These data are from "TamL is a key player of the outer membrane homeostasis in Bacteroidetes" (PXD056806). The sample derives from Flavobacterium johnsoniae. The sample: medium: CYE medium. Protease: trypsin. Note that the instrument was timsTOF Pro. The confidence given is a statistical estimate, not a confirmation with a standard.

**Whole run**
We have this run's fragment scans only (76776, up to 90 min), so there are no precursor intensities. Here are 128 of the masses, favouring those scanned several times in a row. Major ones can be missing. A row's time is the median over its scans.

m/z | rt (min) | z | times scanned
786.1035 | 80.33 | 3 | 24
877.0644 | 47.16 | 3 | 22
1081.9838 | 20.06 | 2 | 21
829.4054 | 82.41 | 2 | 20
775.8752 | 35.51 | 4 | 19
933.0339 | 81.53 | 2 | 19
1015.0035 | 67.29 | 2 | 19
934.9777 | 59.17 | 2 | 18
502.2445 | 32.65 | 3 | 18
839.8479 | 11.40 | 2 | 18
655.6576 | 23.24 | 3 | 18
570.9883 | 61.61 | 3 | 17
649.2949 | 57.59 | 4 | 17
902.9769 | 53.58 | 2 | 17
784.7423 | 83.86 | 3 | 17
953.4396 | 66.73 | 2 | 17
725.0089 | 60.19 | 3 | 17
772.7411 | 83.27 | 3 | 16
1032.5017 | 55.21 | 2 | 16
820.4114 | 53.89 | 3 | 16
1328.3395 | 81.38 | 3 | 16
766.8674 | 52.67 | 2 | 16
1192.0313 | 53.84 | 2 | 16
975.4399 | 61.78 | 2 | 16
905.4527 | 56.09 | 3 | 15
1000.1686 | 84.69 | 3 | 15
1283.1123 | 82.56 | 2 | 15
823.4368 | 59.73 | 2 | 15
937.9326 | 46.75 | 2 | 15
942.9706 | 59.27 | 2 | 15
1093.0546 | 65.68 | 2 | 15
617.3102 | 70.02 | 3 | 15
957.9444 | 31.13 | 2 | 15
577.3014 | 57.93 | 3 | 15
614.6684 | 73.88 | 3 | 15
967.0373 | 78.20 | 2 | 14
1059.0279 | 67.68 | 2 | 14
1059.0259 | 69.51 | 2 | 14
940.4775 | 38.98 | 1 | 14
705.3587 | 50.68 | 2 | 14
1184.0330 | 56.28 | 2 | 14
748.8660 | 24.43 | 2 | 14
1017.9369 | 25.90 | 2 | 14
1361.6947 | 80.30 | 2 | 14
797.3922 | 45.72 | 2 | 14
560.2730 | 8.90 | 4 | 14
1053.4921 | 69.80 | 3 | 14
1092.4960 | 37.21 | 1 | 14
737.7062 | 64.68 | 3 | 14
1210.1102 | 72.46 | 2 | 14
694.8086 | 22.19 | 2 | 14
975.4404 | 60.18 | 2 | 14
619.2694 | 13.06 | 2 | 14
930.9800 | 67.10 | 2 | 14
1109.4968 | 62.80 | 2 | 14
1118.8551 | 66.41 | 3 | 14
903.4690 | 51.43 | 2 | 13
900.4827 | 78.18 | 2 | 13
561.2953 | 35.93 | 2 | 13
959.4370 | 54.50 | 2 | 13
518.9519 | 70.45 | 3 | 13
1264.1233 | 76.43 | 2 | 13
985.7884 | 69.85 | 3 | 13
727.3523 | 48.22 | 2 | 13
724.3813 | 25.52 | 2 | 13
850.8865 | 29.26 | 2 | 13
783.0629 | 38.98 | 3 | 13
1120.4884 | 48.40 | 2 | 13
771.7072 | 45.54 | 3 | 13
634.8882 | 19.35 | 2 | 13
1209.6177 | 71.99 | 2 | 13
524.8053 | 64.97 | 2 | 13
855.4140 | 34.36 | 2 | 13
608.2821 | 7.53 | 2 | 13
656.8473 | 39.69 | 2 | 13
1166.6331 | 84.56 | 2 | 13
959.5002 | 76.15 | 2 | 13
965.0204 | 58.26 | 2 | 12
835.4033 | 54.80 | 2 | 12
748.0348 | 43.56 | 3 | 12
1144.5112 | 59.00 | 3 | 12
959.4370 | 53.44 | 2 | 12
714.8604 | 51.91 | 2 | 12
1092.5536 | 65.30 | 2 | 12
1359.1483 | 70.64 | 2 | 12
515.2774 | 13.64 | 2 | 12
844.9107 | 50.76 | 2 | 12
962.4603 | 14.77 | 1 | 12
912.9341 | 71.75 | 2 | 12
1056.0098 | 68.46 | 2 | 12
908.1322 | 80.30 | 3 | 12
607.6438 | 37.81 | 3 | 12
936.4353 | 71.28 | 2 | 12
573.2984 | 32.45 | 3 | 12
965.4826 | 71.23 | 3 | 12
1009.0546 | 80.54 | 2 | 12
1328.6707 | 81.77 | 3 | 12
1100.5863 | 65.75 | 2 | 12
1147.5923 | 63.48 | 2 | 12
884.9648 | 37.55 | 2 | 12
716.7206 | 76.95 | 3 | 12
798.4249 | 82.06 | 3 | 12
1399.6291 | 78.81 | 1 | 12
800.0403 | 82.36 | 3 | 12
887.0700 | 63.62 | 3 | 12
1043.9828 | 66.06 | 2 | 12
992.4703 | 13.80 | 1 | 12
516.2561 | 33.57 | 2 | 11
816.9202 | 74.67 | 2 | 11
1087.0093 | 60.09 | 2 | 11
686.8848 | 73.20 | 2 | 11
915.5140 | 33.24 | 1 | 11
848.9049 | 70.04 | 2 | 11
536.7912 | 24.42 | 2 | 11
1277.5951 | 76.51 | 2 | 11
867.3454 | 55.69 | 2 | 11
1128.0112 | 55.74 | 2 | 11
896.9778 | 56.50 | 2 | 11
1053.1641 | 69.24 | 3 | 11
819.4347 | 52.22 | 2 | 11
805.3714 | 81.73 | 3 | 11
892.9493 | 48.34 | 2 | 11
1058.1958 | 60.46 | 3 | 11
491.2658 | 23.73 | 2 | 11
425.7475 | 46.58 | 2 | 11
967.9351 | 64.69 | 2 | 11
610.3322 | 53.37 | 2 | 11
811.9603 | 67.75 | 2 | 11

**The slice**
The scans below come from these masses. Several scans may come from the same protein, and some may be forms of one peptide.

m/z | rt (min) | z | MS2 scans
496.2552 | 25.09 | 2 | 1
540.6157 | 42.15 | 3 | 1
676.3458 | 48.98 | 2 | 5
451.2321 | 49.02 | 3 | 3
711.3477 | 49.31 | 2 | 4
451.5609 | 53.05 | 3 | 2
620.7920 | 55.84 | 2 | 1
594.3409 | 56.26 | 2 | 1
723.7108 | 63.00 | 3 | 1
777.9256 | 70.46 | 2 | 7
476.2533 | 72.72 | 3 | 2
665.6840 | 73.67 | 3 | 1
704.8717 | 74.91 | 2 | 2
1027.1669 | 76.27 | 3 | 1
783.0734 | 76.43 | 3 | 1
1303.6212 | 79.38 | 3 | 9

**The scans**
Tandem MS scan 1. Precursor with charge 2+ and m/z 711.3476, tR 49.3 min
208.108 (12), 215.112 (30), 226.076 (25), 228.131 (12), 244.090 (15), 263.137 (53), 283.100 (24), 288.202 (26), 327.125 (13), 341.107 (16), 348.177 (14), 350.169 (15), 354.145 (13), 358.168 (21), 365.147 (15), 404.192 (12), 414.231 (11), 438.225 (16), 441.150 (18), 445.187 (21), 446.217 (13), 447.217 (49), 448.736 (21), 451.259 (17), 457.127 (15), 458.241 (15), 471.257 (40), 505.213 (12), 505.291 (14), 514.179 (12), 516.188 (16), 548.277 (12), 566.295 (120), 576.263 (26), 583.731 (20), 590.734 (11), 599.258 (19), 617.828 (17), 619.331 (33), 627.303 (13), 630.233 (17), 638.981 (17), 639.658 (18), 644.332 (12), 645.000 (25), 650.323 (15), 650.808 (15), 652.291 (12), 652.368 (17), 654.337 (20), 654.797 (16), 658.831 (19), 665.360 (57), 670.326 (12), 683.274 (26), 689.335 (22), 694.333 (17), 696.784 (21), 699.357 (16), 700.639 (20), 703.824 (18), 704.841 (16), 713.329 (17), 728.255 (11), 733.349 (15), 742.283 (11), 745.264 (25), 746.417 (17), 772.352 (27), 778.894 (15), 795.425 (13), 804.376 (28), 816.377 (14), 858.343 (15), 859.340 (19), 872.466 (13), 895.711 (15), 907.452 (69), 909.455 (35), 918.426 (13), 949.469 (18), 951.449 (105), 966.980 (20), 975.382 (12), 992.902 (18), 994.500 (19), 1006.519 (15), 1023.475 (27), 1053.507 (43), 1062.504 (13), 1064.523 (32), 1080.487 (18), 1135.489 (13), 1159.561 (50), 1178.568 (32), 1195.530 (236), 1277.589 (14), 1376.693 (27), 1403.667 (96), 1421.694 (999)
Proposed sequence: DKNIFDIEGGGEK
Probability: 90%
Source protein: non-specific protein-tyrosine kinase (wzc, A5FN22)
Annotated peaks:
b(3): 358.168
y(5): 447.217
b(4): 471.257
y(6): 576.263
y(7): 689.335
b(6): 733.349
y(8): 804.376
y(9): 951.449
y(10): 1064.523
y(11): 1178.568
precursor: 1421.694

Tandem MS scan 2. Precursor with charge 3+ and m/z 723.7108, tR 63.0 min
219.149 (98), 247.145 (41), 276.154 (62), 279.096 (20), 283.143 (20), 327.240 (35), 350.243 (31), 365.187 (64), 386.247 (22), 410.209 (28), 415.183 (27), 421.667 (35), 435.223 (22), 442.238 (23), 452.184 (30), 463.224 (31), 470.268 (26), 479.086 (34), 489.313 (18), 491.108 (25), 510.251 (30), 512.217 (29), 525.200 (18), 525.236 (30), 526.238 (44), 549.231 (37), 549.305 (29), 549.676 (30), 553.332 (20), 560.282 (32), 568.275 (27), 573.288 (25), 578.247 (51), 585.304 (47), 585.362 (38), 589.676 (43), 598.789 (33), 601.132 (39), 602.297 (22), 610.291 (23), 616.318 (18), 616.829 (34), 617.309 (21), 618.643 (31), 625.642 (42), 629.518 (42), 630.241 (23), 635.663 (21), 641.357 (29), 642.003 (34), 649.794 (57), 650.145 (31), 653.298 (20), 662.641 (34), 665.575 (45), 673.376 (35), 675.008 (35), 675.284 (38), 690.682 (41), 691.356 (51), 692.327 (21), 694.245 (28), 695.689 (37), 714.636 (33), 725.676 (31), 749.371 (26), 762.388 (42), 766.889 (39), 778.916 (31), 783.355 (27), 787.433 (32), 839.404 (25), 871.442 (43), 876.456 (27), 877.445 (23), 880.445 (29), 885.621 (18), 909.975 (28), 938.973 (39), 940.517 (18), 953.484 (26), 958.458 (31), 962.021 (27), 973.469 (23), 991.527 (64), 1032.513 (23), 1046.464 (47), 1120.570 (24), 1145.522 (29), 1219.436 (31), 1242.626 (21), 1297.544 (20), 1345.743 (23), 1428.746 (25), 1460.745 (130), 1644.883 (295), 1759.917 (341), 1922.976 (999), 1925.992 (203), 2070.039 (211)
Proposed sequence: VFYDAIDIIETKKQNDEK
Probability: 99%
Source protein: Small ribosomal subunit protein uS7 (rpsG, A5FMY4)
Annotated peaks:
a(2): 219.149
b(2): 247.145
y(2): 276.154
int(YD): 279.096
b(3): 410.209
int(DAID): 415.183
b(4): 525.236
y(9)²⁺: 560.282
y(10)²⁺: 616.829
y(11)²⁺: 673.376
y(17)³⁺: 690.682
b(6)-H2O: 691.356
y(13)-NH3²⁺: 778.916
y(13)²⁺: 787.433
y(15)-H2O²⁺: 871.442
y(15)²⁺: 880.445
b(16)-NH3²⁺: 938.973
y(16)-NH3²⁺: 953.484
y(11): 1345.743
y(12): 1460.745
y(14): 1644.883
y(15): 1759.917
y(16): 1922.976
y(17): 2070.039

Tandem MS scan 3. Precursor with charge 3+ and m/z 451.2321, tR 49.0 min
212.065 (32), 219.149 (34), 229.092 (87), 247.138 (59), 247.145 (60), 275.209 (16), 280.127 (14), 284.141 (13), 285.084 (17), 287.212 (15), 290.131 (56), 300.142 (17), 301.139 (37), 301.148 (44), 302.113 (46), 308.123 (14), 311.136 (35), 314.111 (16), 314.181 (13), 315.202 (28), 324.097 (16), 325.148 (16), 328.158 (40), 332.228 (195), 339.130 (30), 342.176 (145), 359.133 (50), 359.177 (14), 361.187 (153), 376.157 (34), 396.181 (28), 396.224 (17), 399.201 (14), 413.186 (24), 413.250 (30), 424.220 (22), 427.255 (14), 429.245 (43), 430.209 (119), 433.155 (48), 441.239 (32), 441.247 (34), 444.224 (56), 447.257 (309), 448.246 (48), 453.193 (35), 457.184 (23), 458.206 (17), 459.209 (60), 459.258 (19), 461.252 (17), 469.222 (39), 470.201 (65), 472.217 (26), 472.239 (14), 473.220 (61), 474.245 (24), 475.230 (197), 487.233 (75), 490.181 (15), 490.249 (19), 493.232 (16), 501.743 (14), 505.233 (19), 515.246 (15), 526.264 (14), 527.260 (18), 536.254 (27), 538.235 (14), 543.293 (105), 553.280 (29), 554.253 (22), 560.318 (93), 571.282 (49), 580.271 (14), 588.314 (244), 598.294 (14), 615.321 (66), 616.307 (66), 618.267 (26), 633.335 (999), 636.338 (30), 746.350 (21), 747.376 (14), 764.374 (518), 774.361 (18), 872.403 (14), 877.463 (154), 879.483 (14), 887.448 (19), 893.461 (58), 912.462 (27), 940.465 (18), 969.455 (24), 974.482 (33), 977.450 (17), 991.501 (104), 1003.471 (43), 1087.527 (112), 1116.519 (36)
Proposed sequence: FVNNLMWDGKK
Probability: 99%
Source protein: Small ribosomal subunit protein uS7 (rpsG, A5FMY4)
Annotated peaks:
a(2): 219.149
int(NN): 229.092
b(2): 247.145
y(2): 275.209
int(DGK): 301.148
int(WD): 302.113
y(3)-NH3: 315.202
y(3): 332.228
int(NNL): 342.176
int(WDG): 359.133
int(NLM): 359.177
b(3): 361.187
y(4)-H2O: 429.245
int(MWD): 433.155
int(VNNL): 441.247
y(4): 447.257
b(4)-NH3: 458.206
int(NNLM): 473.220
b(4): 475.230
int(WDGK): 487.233
y(9)²⁺: 553.280
a(5): 560.318
b(5)-NH3: 571.282
b(5): 588.314
y(5)-H2O: 615.321
y(5)-NH3: 616.307
y(5): 633.335
y(6): 764.374
y(7): 877.463
y(8)-NH3: 974.482
y(8): 991.501
y(9)-H2O: 1087.527

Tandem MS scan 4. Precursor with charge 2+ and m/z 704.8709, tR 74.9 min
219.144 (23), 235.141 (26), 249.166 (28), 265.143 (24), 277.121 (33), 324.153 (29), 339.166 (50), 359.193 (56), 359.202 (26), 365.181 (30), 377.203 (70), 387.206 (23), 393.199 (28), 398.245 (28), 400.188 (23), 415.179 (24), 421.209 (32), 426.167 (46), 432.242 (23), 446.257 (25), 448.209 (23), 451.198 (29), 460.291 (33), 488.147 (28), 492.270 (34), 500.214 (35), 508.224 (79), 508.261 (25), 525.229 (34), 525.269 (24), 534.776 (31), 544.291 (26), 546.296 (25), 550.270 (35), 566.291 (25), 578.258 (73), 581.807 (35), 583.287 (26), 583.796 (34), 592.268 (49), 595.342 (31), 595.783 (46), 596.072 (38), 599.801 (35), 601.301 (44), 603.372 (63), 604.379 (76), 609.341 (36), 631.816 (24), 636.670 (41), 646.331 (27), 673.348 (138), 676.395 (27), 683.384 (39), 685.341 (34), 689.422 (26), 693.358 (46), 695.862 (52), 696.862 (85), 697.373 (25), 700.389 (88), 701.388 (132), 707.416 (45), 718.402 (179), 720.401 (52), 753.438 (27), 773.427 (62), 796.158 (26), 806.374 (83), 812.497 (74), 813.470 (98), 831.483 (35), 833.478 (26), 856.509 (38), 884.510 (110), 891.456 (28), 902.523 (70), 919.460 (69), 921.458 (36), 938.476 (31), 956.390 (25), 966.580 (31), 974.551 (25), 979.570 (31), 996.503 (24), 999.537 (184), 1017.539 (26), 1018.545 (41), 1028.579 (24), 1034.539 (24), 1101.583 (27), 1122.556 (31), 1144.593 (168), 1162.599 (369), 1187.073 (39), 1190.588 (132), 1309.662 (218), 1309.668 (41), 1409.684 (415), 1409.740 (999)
Proposed sequence: no peptide assigned

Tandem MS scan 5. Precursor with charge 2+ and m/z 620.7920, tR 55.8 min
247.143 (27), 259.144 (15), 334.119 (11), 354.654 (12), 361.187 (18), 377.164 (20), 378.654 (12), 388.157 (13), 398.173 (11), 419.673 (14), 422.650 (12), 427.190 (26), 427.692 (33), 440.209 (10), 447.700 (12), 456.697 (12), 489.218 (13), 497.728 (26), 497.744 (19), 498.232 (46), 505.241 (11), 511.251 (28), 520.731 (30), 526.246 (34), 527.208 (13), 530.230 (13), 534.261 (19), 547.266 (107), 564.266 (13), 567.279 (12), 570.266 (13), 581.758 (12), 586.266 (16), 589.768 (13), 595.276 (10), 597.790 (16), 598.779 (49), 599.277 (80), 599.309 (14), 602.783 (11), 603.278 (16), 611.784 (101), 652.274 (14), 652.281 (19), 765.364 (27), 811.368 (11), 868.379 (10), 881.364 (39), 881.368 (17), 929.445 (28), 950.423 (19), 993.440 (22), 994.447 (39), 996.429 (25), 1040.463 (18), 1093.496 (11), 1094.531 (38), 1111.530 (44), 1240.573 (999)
Proposed sequence: FVNN(+0.98)LM(+15.99)WDGK
Probability: 40%
Competing matches: FVNNLM(+15.99)WDGK isolated at M+1 (prob. 10%); FVN(+0.98)NLM(+15.99)WDGK (prob. 5%)
Source protein: Small ribosomal subunit protein uS7 (rpsG, A5FMY4), if the peptide is right
Annotated peaks for the leading candidate:
b(2): 247.143
b(3): 361.187
y(8)²⁺: 497.728
y(4): 505.241
precursor-H2O²⁺: 611.784
y(5): 652.274
y(6): 765.364
y(8): 994.447
y(9): 1093.496
precursor: 1240.573

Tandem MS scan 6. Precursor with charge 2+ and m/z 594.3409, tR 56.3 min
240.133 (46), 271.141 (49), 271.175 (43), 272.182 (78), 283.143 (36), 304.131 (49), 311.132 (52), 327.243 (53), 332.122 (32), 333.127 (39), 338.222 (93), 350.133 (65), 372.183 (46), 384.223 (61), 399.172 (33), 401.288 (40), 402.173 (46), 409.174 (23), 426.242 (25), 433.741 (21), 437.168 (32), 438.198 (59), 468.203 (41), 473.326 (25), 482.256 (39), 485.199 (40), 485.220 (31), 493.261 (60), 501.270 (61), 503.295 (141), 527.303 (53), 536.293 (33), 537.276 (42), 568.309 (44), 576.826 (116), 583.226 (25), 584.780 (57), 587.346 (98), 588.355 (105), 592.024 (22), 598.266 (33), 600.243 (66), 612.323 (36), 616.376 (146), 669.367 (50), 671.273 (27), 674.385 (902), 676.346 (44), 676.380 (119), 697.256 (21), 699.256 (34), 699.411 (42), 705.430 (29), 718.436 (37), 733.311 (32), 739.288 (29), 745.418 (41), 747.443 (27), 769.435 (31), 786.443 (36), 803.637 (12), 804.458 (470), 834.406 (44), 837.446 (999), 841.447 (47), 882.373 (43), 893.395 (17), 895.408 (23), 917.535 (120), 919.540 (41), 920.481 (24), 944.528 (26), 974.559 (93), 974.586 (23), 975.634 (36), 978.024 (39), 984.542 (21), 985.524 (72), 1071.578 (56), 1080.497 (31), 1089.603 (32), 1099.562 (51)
Proposed sequence: VNGISTILQSR
Probability: 99%
Source protein: non-specific protein-tyrosine kinase (wzc, A5FN22)
Annotated peaks:
b(3): 271.141
b(4): 384.223
y(4): 503.295
y(10)-NH3²⁺: 536.293
y(5): 616.376
y(6)-H2O: 699.411
y(7)-H2O: 786.443
y(7): 804.458
y(8): 917.535
y(9): 974.559
y(10)-NH3: 1071.578
Probable co-eluting peptide: SDFYSDAIIR (2+, m/z 593.79): b(3) 350.133, y(3) 401.288, y(5) 587.346, y(6) 674.385, y(7) 837.446

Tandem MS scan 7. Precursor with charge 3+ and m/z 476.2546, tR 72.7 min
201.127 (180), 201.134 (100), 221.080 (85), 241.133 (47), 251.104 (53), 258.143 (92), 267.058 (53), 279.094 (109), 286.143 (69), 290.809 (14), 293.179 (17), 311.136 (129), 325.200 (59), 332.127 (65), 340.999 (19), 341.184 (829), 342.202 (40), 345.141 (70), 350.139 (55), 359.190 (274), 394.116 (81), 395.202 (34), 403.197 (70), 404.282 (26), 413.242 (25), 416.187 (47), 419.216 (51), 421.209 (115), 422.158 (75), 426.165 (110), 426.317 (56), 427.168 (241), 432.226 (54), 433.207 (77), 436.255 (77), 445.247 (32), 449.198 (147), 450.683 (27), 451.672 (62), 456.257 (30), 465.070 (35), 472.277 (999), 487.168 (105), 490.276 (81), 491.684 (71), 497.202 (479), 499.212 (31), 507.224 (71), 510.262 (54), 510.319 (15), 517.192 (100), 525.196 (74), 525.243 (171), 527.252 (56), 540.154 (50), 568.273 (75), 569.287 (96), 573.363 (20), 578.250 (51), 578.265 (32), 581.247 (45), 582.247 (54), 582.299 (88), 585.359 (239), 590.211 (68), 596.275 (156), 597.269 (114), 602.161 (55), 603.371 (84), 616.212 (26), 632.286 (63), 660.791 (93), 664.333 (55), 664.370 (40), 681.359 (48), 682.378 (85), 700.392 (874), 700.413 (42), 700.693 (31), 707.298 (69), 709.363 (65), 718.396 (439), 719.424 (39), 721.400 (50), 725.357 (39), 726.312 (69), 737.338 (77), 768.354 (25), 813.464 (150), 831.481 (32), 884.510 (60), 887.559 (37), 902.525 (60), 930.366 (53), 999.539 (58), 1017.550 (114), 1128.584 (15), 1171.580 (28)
Relative to scan 2, this peptide measures about 742.37 Da lighter. Recurring here: scan 2's b(4). Moved by the same mass: that scan's y(11) to 603.371 (y(5) here), y(14) to 902.525 (y(8) here), y(15) to 1017.550 (y(9) here).
Proposed sequence: VFYDAIDIIETK
Probability: 99%
Source protein: Small ribosomal subunit protein uS7 (rpsG, A5FMY4)
Annotated peaks:
y(5)-H2O²⁺: 293.179
int(IDI): 342.202
int(YDA): 350.139
y(3)-H2O: 359.190
int(AIDI): 413.242
int(FYD): 426.165
y(4)-H2O: 472.277
int(FYDA): 497.202
b(4)-H2O: 507.224
b(4): 525.243
b(5)-H2O: 578.265
y(10)-NH3²⁺: 582.299
y(5)-H2O: 585.359
b(5): 596.275
y(5): 603.371
y(11)²⁺: 664.333
a(6): 681.359
y(6)-H2O: 700.392
b(6): 709.363
y(6): 718.396
y(7)-H2O: 813.464
y(7): 831.481
y(8)-H2O: 884.510
y(8): 902.525
y(9)-H2O: 999.539
y(9): 1017.550

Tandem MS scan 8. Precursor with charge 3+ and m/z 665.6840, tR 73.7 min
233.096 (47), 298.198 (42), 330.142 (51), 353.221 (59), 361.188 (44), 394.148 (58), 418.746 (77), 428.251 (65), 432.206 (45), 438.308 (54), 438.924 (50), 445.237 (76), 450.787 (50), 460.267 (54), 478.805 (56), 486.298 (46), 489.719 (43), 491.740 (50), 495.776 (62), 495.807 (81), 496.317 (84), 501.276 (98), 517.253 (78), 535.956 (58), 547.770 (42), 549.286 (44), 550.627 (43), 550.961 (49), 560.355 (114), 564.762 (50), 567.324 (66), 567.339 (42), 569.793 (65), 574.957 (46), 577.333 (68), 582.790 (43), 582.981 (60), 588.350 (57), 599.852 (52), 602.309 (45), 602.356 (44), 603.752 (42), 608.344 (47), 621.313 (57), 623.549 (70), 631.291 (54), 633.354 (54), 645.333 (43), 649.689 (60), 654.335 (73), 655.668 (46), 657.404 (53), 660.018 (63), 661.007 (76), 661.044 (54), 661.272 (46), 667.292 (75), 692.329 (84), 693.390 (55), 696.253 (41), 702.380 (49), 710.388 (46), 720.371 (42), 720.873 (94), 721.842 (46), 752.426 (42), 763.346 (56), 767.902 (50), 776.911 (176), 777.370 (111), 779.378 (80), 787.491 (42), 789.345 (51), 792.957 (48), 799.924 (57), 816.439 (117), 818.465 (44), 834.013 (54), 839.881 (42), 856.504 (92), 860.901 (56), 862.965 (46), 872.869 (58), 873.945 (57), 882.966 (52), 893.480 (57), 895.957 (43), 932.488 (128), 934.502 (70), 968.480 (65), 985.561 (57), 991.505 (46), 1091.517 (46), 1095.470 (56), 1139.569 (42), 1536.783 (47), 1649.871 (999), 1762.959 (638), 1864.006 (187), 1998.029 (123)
Proposed sequence: MTLPLIHVLNTC(+57.02)TPQEK
Probability: 99%
Source protein: Octaprenyl-diphosphate synthase (SAMN05444388_101119, A0A1M5FVD4)
Annotated peaks:
b(2): 233.096
int(VLNT): 428.251
y(7)²⁺: 432.206
y(4): 501.276
y(14)³⁺: 550.627
y(14)³⁺ iso1: 550.961
int(PLIHV): 560.355
y(5): 602.309
b(11)-H2O²⁺: 608.344
precursor-NH3³⁺: 660.018
y(12)²⁺: 720.371
y(13)-H2O²⁺: 767.902
y(13)²⁺: 776.911
y(14)-H2O²⁺: 816.439
y(14): 1649.871
y(15): 1762.959
y(16): 1864.006

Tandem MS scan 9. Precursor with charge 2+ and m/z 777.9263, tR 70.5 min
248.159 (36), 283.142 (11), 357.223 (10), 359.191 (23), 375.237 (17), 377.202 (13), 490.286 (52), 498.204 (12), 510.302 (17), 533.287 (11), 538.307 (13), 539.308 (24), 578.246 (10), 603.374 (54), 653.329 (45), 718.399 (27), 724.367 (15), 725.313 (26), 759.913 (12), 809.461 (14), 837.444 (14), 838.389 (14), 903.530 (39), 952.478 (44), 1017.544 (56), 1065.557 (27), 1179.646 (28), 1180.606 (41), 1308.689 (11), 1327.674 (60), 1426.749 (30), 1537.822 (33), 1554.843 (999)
Relative to scan 7, this peptide measures about 128.10 Da heavier. Recurring here: scan 7's y(5), y(6) and y(9). Moved by the same mass: that scan's b(4) to 653.329 (b(5) here), b(5) to 724.367 (b(6) here), b(6) to 837.444 (b(7) here).
Proposed sequence: KVFYDAIDIIETK
Probability: 99%
Source protein: Small ribosomal subunit protein uS7 (rpsG, A5FMY4)
Annotated peaks:
y(2): 248.159
b(3)-H2O: 357.223
y(3)-H2O: 359.191
b(3): 375.237
y(3): 377.202
y(4): 490.286
b(9)²⁺: 533.287
b(4): 538.307
y(5): 603.374
b(5): 653.329
y(6): 718.399
b(6): 724.367
b(7): 837.444
b(8): 952.478
y(9): 1017.544
b(9): 1065.557
y(10): 1180.606
y(11): 1327.674
y(12): 1426.749
precursor: 1554.843

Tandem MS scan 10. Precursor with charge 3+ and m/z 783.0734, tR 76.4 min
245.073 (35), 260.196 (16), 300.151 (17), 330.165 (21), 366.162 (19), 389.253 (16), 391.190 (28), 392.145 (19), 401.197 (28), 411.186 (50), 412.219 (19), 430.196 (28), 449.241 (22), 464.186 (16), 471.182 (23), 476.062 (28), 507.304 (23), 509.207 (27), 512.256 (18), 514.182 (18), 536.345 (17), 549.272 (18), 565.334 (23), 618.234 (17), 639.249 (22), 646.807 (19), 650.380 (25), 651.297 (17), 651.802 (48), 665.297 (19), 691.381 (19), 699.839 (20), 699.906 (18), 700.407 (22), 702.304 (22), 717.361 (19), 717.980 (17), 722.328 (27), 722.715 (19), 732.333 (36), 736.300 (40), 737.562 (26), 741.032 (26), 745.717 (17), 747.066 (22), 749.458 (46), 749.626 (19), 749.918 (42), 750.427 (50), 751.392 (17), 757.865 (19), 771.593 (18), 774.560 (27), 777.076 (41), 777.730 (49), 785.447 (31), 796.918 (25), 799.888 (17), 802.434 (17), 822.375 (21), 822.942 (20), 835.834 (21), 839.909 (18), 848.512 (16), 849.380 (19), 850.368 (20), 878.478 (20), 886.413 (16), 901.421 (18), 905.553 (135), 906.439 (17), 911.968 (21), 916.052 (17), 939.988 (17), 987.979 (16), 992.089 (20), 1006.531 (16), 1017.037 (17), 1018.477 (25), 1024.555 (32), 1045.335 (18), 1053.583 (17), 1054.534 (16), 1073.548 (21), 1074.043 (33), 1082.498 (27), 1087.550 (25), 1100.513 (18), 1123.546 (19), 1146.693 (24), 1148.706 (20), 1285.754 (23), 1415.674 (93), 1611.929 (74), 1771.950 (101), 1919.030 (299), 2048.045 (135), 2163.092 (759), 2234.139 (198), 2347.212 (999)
Proposed sequence: LADEFC(+57.02)LTNHQLGVVNYLIK
Probability: 99%
Source protein: non-specific protein-tyrosine kinase (wzc, A5FN22)
Annotated peaks:
y(2): 260.196
b(3): 300.151
int(DEF): 392.145
b(4)-H2O: 411.186
y(4): 536.345
y(10)-NH3²⁺: 565.334
y(5): 650.380
b(11)²⁺: 665.297
b(6): 736.300
y(6): 749.458
y(13)²⁺: 749.918
precursor-H2O³⁺: 777.076
b(14)²⁺: 799.888
y(7): 848.512
b(7): 849.380
y(8): 905.553
b(16)²⁺: 906.439
b(17)²⁺: 987.979
y(17)²⁺: 1024.555
y(18)-NH3²⁺: 1073.548
y(18)-NH3²⁺ iso1: 1074.043
y(10): 1146.693
y(14): 1611.929
y(15): 1771.950
y(16): 1919.030
y(17): 2048.045
y(18): 2163.092
y(19): 2234.139
precursor: 2347.212

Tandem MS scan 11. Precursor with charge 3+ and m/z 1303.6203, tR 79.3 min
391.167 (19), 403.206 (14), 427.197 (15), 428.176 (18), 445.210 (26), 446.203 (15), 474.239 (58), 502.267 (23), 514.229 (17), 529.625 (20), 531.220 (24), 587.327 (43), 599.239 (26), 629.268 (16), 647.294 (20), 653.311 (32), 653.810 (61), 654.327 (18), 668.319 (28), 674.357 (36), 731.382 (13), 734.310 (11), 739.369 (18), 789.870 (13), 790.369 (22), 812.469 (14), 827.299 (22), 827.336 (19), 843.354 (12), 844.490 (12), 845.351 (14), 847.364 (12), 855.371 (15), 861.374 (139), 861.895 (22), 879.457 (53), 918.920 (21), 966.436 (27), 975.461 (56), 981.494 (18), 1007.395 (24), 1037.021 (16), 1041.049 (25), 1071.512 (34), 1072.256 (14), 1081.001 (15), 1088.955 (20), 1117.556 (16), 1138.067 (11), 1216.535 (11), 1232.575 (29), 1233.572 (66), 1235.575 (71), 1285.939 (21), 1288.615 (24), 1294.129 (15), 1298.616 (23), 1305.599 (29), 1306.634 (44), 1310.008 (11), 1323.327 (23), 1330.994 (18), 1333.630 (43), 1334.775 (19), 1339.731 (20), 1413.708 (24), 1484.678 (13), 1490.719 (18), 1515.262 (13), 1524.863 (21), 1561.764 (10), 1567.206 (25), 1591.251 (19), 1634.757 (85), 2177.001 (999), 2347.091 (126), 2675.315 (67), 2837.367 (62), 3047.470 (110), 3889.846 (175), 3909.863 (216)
Proposed sequence: no confident match
Seems to contain ions of: GNSSVSNSQPLYVIDGIPMLNSGSGQPNDTFGSLAGGNR (3+, m/z 1303.28): y(4) 403.206, y(5) 474.239, y(6) 587.327, y(7) 674.357, y(8) 731.382, b(9) 861.374, b(11) 1071.512, b(13) 1333.630, y(17) 1634.757, y(22) 2177.001, y(28) 2837.367, y(30) 3047.470

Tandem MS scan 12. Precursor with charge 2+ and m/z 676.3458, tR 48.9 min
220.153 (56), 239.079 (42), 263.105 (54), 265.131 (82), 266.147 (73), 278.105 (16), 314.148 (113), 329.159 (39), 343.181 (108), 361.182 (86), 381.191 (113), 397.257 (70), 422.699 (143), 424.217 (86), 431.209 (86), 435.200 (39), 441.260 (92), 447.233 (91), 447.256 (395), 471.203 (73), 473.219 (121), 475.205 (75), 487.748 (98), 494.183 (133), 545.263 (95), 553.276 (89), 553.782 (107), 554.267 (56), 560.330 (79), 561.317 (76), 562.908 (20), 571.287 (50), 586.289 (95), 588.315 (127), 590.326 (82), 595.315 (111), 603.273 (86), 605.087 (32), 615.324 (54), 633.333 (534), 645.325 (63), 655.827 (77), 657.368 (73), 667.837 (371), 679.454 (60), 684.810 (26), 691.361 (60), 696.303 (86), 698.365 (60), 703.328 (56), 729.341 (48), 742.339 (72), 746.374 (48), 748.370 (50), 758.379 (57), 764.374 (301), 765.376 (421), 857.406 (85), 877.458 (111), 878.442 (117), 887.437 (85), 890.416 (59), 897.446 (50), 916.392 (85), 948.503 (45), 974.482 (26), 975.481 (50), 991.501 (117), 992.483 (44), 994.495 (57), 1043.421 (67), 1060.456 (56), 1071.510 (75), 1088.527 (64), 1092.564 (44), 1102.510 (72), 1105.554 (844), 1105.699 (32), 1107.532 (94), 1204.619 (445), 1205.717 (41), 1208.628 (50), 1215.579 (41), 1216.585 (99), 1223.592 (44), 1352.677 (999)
Same neutral mass as scan 3, in a different charge state and at about the same time. Recurring here: that scan's b(3), b(5), y(4), y(5), y(6), y(7), y(8) and y(9)²⁺.
Proposed sequence: FVNNLMWDGKK
Probability: 99%
Source protein: Small ribosomal subunit protein uS7 (rpsG, A5FMY4)
Annotated peaks:
b(3): 361.182
int(LMW): 431.209
y(4): 447.256
int(NNLM): 473.219
y(9)²⁺: 553.276
y(9)²⁺ iso1: 553.782
b(5)-NH3: 571.287
b(5): 588.315
y(5)-H2O: 615.324
y(5): 633.333
precursor-NH3²⁺: 667.837
y(6): 764.374
y(7): 877.458
y(8)-NH3: 974.482
y(8): 991.501
b(9)-NH3: 1060.456
y(9)-NH3: 1088.527
y(9): 1105.554
y(10): 1204.619

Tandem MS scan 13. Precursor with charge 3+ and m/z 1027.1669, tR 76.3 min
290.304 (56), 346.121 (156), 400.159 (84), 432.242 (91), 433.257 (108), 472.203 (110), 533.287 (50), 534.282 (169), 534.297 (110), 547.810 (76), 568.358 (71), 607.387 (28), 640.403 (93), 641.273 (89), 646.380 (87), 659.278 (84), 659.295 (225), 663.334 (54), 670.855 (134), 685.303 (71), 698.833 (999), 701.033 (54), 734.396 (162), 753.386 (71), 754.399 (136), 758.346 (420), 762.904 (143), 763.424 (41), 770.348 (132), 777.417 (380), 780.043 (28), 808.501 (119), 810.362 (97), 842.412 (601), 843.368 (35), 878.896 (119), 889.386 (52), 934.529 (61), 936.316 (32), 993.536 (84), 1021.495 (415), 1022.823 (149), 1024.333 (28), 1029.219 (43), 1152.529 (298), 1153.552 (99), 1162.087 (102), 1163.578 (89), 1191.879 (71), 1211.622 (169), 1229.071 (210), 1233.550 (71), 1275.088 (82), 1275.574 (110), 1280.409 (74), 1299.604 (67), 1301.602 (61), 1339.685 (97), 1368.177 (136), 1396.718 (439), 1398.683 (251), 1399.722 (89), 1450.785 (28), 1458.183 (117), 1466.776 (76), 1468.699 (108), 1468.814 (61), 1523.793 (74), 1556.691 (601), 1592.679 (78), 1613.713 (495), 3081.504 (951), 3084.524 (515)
Proposed sequence: TEDALEVKPDIIAAGC(+57.02)PFC(+57.02)NTMLTDGIK
Probability: 90%
Source protein: CoB--CoM heterodisulfide reductase (BKM63_22095, A0A1J7BLU2)
Annotated peaks:
b(3): 346.121
y(4): 432.242
y(5): 533.287
b(6)-H2O: 641.273
y(6): 646.380
b(6): 659.295
y(12)²⁺: 698.833
b(15)-H2O²⁺: 753.386
b(7): 758.346
y(13)-NH3²⁺: 770.348
y(7): 777.417
b(16)²⁺: 842.412
precursor-NH3³⁺: 1021.495
y(10): 1152.529
b(11): 1211.622
y(11): 1299.604
b(27)-H2O²⁺: 1458.183
b(14): 1466.776
b(15): 1523.793
y(13): 1556.691
y(14): 1613.713

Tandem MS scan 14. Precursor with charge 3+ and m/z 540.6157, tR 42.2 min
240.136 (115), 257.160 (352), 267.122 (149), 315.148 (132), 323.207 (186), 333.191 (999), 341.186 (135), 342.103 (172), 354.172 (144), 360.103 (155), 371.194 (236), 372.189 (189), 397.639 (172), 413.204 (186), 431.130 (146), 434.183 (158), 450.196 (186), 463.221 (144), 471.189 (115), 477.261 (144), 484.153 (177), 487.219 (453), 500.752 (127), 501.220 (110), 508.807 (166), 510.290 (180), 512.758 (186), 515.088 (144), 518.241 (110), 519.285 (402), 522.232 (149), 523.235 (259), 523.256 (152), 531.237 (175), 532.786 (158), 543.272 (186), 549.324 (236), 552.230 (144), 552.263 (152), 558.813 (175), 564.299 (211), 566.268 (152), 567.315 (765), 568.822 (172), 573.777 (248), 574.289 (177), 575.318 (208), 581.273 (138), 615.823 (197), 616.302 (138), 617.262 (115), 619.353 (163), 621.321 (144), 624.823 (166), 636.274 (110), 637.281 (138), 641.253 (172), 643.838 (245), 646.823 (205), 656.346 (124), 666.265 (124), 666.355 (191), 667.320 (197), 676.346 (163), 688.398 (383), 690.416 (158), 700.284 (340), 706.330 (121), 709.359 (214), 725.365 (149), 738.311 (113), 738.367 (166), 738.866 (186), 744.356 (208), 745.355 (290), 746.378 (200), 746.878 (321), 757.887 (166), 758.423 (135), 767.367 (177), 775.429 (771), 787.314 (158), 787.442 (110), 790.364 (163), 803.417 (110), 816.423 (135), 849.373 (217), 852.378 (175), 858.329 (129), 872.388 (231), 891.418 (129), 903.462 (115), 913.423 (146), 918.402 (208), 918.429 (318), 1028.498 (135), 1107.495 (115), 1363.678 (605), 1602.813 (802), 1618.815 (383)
Proposed sequence: KQN(+0.98)DEKTSLEIWK
Probability: 98%
Source protein: Small ribosomal subunit protein uS7 (rpsG, A5FMY4)
Annotated peaks:
b(2)-NH3: 240.136
b(2): 257.160
y(2): 333.191
b(3)-H2O: 354.172
int(N(+0.98)DE): 360.103
b(3): 372.189
b(4): 487.219
b(9)²⁺: 523.256
y(9)²⁺: 567.315
y(4): 575.318
y(10)-H2O²⁺: 615.823
y(10)-NH3²⁺: 616.302
y(10)²⁺: 624.823
y(5): 688.398
b(6): 744.356
y(12)²⁺: 746.378
y(12)²⁺ iso1: 746.878
y(6)-NH3: 758.423
y(6): 775.429
b(9)-NH3: 1028.498
y(11): 1363.678

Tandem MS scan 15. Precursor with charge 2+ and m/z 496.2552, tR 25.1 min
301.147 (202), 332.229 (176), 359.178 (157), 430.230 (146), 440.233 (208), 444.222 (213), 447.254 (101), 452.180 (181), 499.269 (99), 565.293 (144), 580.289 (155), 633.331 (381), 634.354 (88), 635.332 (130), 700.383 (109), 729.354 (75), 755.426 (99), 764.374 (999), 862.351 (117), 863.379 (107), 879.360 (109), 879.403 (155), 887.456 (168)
Compared with scan 3, this peptide measures about 360.18 Da lighter. The peaks in common include that scan's y(3), y(4), y(5) and y(6).
Proposed sequence: NLMWDGKK
Probability: 99%
Source protein: Small ribosomal subunit protein uS7 (rpsG, A5FMY4)
Annotated peaks:
int(DGK): 301.147
y(3): 332.229
b(3): 359.178
y(4)-NH3: 430.230
y(4): 447.254
y(5): 633.331
y(6): 764.374

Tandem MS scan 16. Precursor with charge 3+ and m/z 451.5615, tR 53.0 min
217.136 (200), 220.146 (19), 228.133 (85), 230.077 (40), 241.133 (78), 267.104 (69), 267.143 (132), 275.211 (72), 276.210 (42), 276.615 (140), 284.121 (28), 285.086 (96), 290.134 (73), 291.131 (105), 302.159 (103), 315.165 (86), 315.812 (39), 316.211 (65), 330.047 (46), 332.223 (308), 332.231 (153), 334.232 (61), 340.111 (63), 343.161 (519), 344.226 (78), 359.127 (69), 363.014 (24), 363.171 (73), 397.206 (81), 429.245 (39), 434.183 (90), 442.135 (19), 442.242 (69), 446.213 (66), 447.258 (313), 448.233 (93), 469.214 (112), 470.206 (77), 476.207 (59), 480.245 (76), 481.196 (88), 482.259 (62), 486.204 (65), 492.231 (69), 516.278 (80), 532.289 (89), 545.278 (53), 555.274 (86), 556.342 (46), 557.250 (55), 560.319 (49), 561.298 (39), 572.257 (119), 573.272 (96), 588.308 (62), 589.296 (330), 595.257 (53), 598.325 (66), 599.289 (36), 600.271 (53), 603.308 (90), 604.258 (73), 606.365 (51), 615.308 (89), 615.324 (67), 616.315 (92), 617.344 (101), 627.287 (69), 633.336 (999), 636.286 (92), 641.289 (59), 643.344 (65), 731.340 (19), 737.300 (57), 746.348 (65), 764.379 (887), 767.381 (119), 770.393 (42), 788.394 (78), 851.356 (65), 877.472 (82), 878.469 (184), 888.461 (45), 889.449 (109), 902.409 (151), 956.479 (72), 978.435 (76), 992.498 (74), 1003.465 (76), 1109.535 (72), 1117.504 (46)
Relative to scan 12, the neutral mass is about 0.99 Da heavier. Shared peaks include that scan's y(4), y(5), y(6) and y(7). Moved by the same mass: scan 12's b(5) to 589.296, y(8) to 992.498.
Proposed sequence: FVNN(+0.98)LMWDGKK
Probability: 65%
Competing matches: FVN(+0.98)NLMWDGKK (prob. 35%)
Same sequence; the site is what is uncertain.
Source protein: Small ribosomal subunit protein uS7 (rpsG, A5FMY4)
Annotated peaks for the leading candidate:
y(2): 275.211
y(3): 332.231
int(NN(+0.98)L): 343.161
y(4)-H2O: 429.245
y(4): 447.258
b(4): 476.207
b(5): 589.296
y(10)²⁺: 603.308
y(5)-H2O: 615.324
y(5)-NH3: 616.315
y(5): 633.336
y(6): 764.379
y(7): 877.472
y(8): 992.498

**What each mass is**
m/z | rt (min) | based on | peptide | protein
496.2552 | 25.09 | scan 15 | NLMWDGKK | rpsG
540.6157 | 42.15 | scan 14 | KQN(+0.98)DEKTSLEIWK | rpsG
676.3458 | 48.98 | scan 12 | FVNNLMWDGKK | rpsG
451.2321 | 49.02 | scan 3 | FVNNLMWDGKK | rpsG
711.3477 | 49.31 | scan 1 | DKNIFDIEGGGEK | wzc
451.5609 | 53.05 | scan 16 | FVNN(+0.98)LMWDGKK (site uncertain) | rpsG
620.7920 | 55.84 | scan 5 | FVNN(+0.98)LM(+15.99)WDGK (only a guess) | rpsG, if the peptide is right
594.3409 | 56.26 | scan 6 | VNGISTILQSR | wzc
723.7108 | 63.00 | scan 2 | VFYDAIDIIETKKQNDEK | rpsG
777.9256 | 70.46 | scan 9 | KVFYDAIDIIETK | rpsG
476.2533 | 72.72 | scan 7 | VFYDAIDIIETK | rpsG
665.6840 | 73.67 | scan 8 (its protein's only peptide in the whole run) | MTLPLIHVLNTC(+57.02)TPQEK | Octaprenyl-diphosphate synthase (A0A1M5FVD4) (rests on one peptide)
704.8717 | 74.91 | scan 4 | unknown | -
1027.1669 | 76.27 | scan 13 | TEDALEVKPDIIAAGC(+57.02)PFC(+57.02)NTMLTDGIK | CoB--CoM heterodisulfide reductase (A0A1J7BLU2)
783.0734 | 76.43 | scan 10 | LADEFC(+57.02)LTNHQLGVVNYLIK | wzc
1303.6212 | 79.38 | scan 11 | unknown | -

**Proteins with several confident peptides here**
- Scans 1, 6 and 10: 3 peptides of non-specific protein-tyrosine kinase (wzc, A5FN22). These scans cover residues 87-97, 315-327 and 644-663 of its 815 residues.
- Scans 2, 3, 7, 9, 12, 14, 15 and 16: 6 peptides of Small ribosomal subunit protein uS7 (rpsG, A5FMY4). These scans cover residues 25-35 and 40-65 of its 158 residues. Scan 5 may belong here too.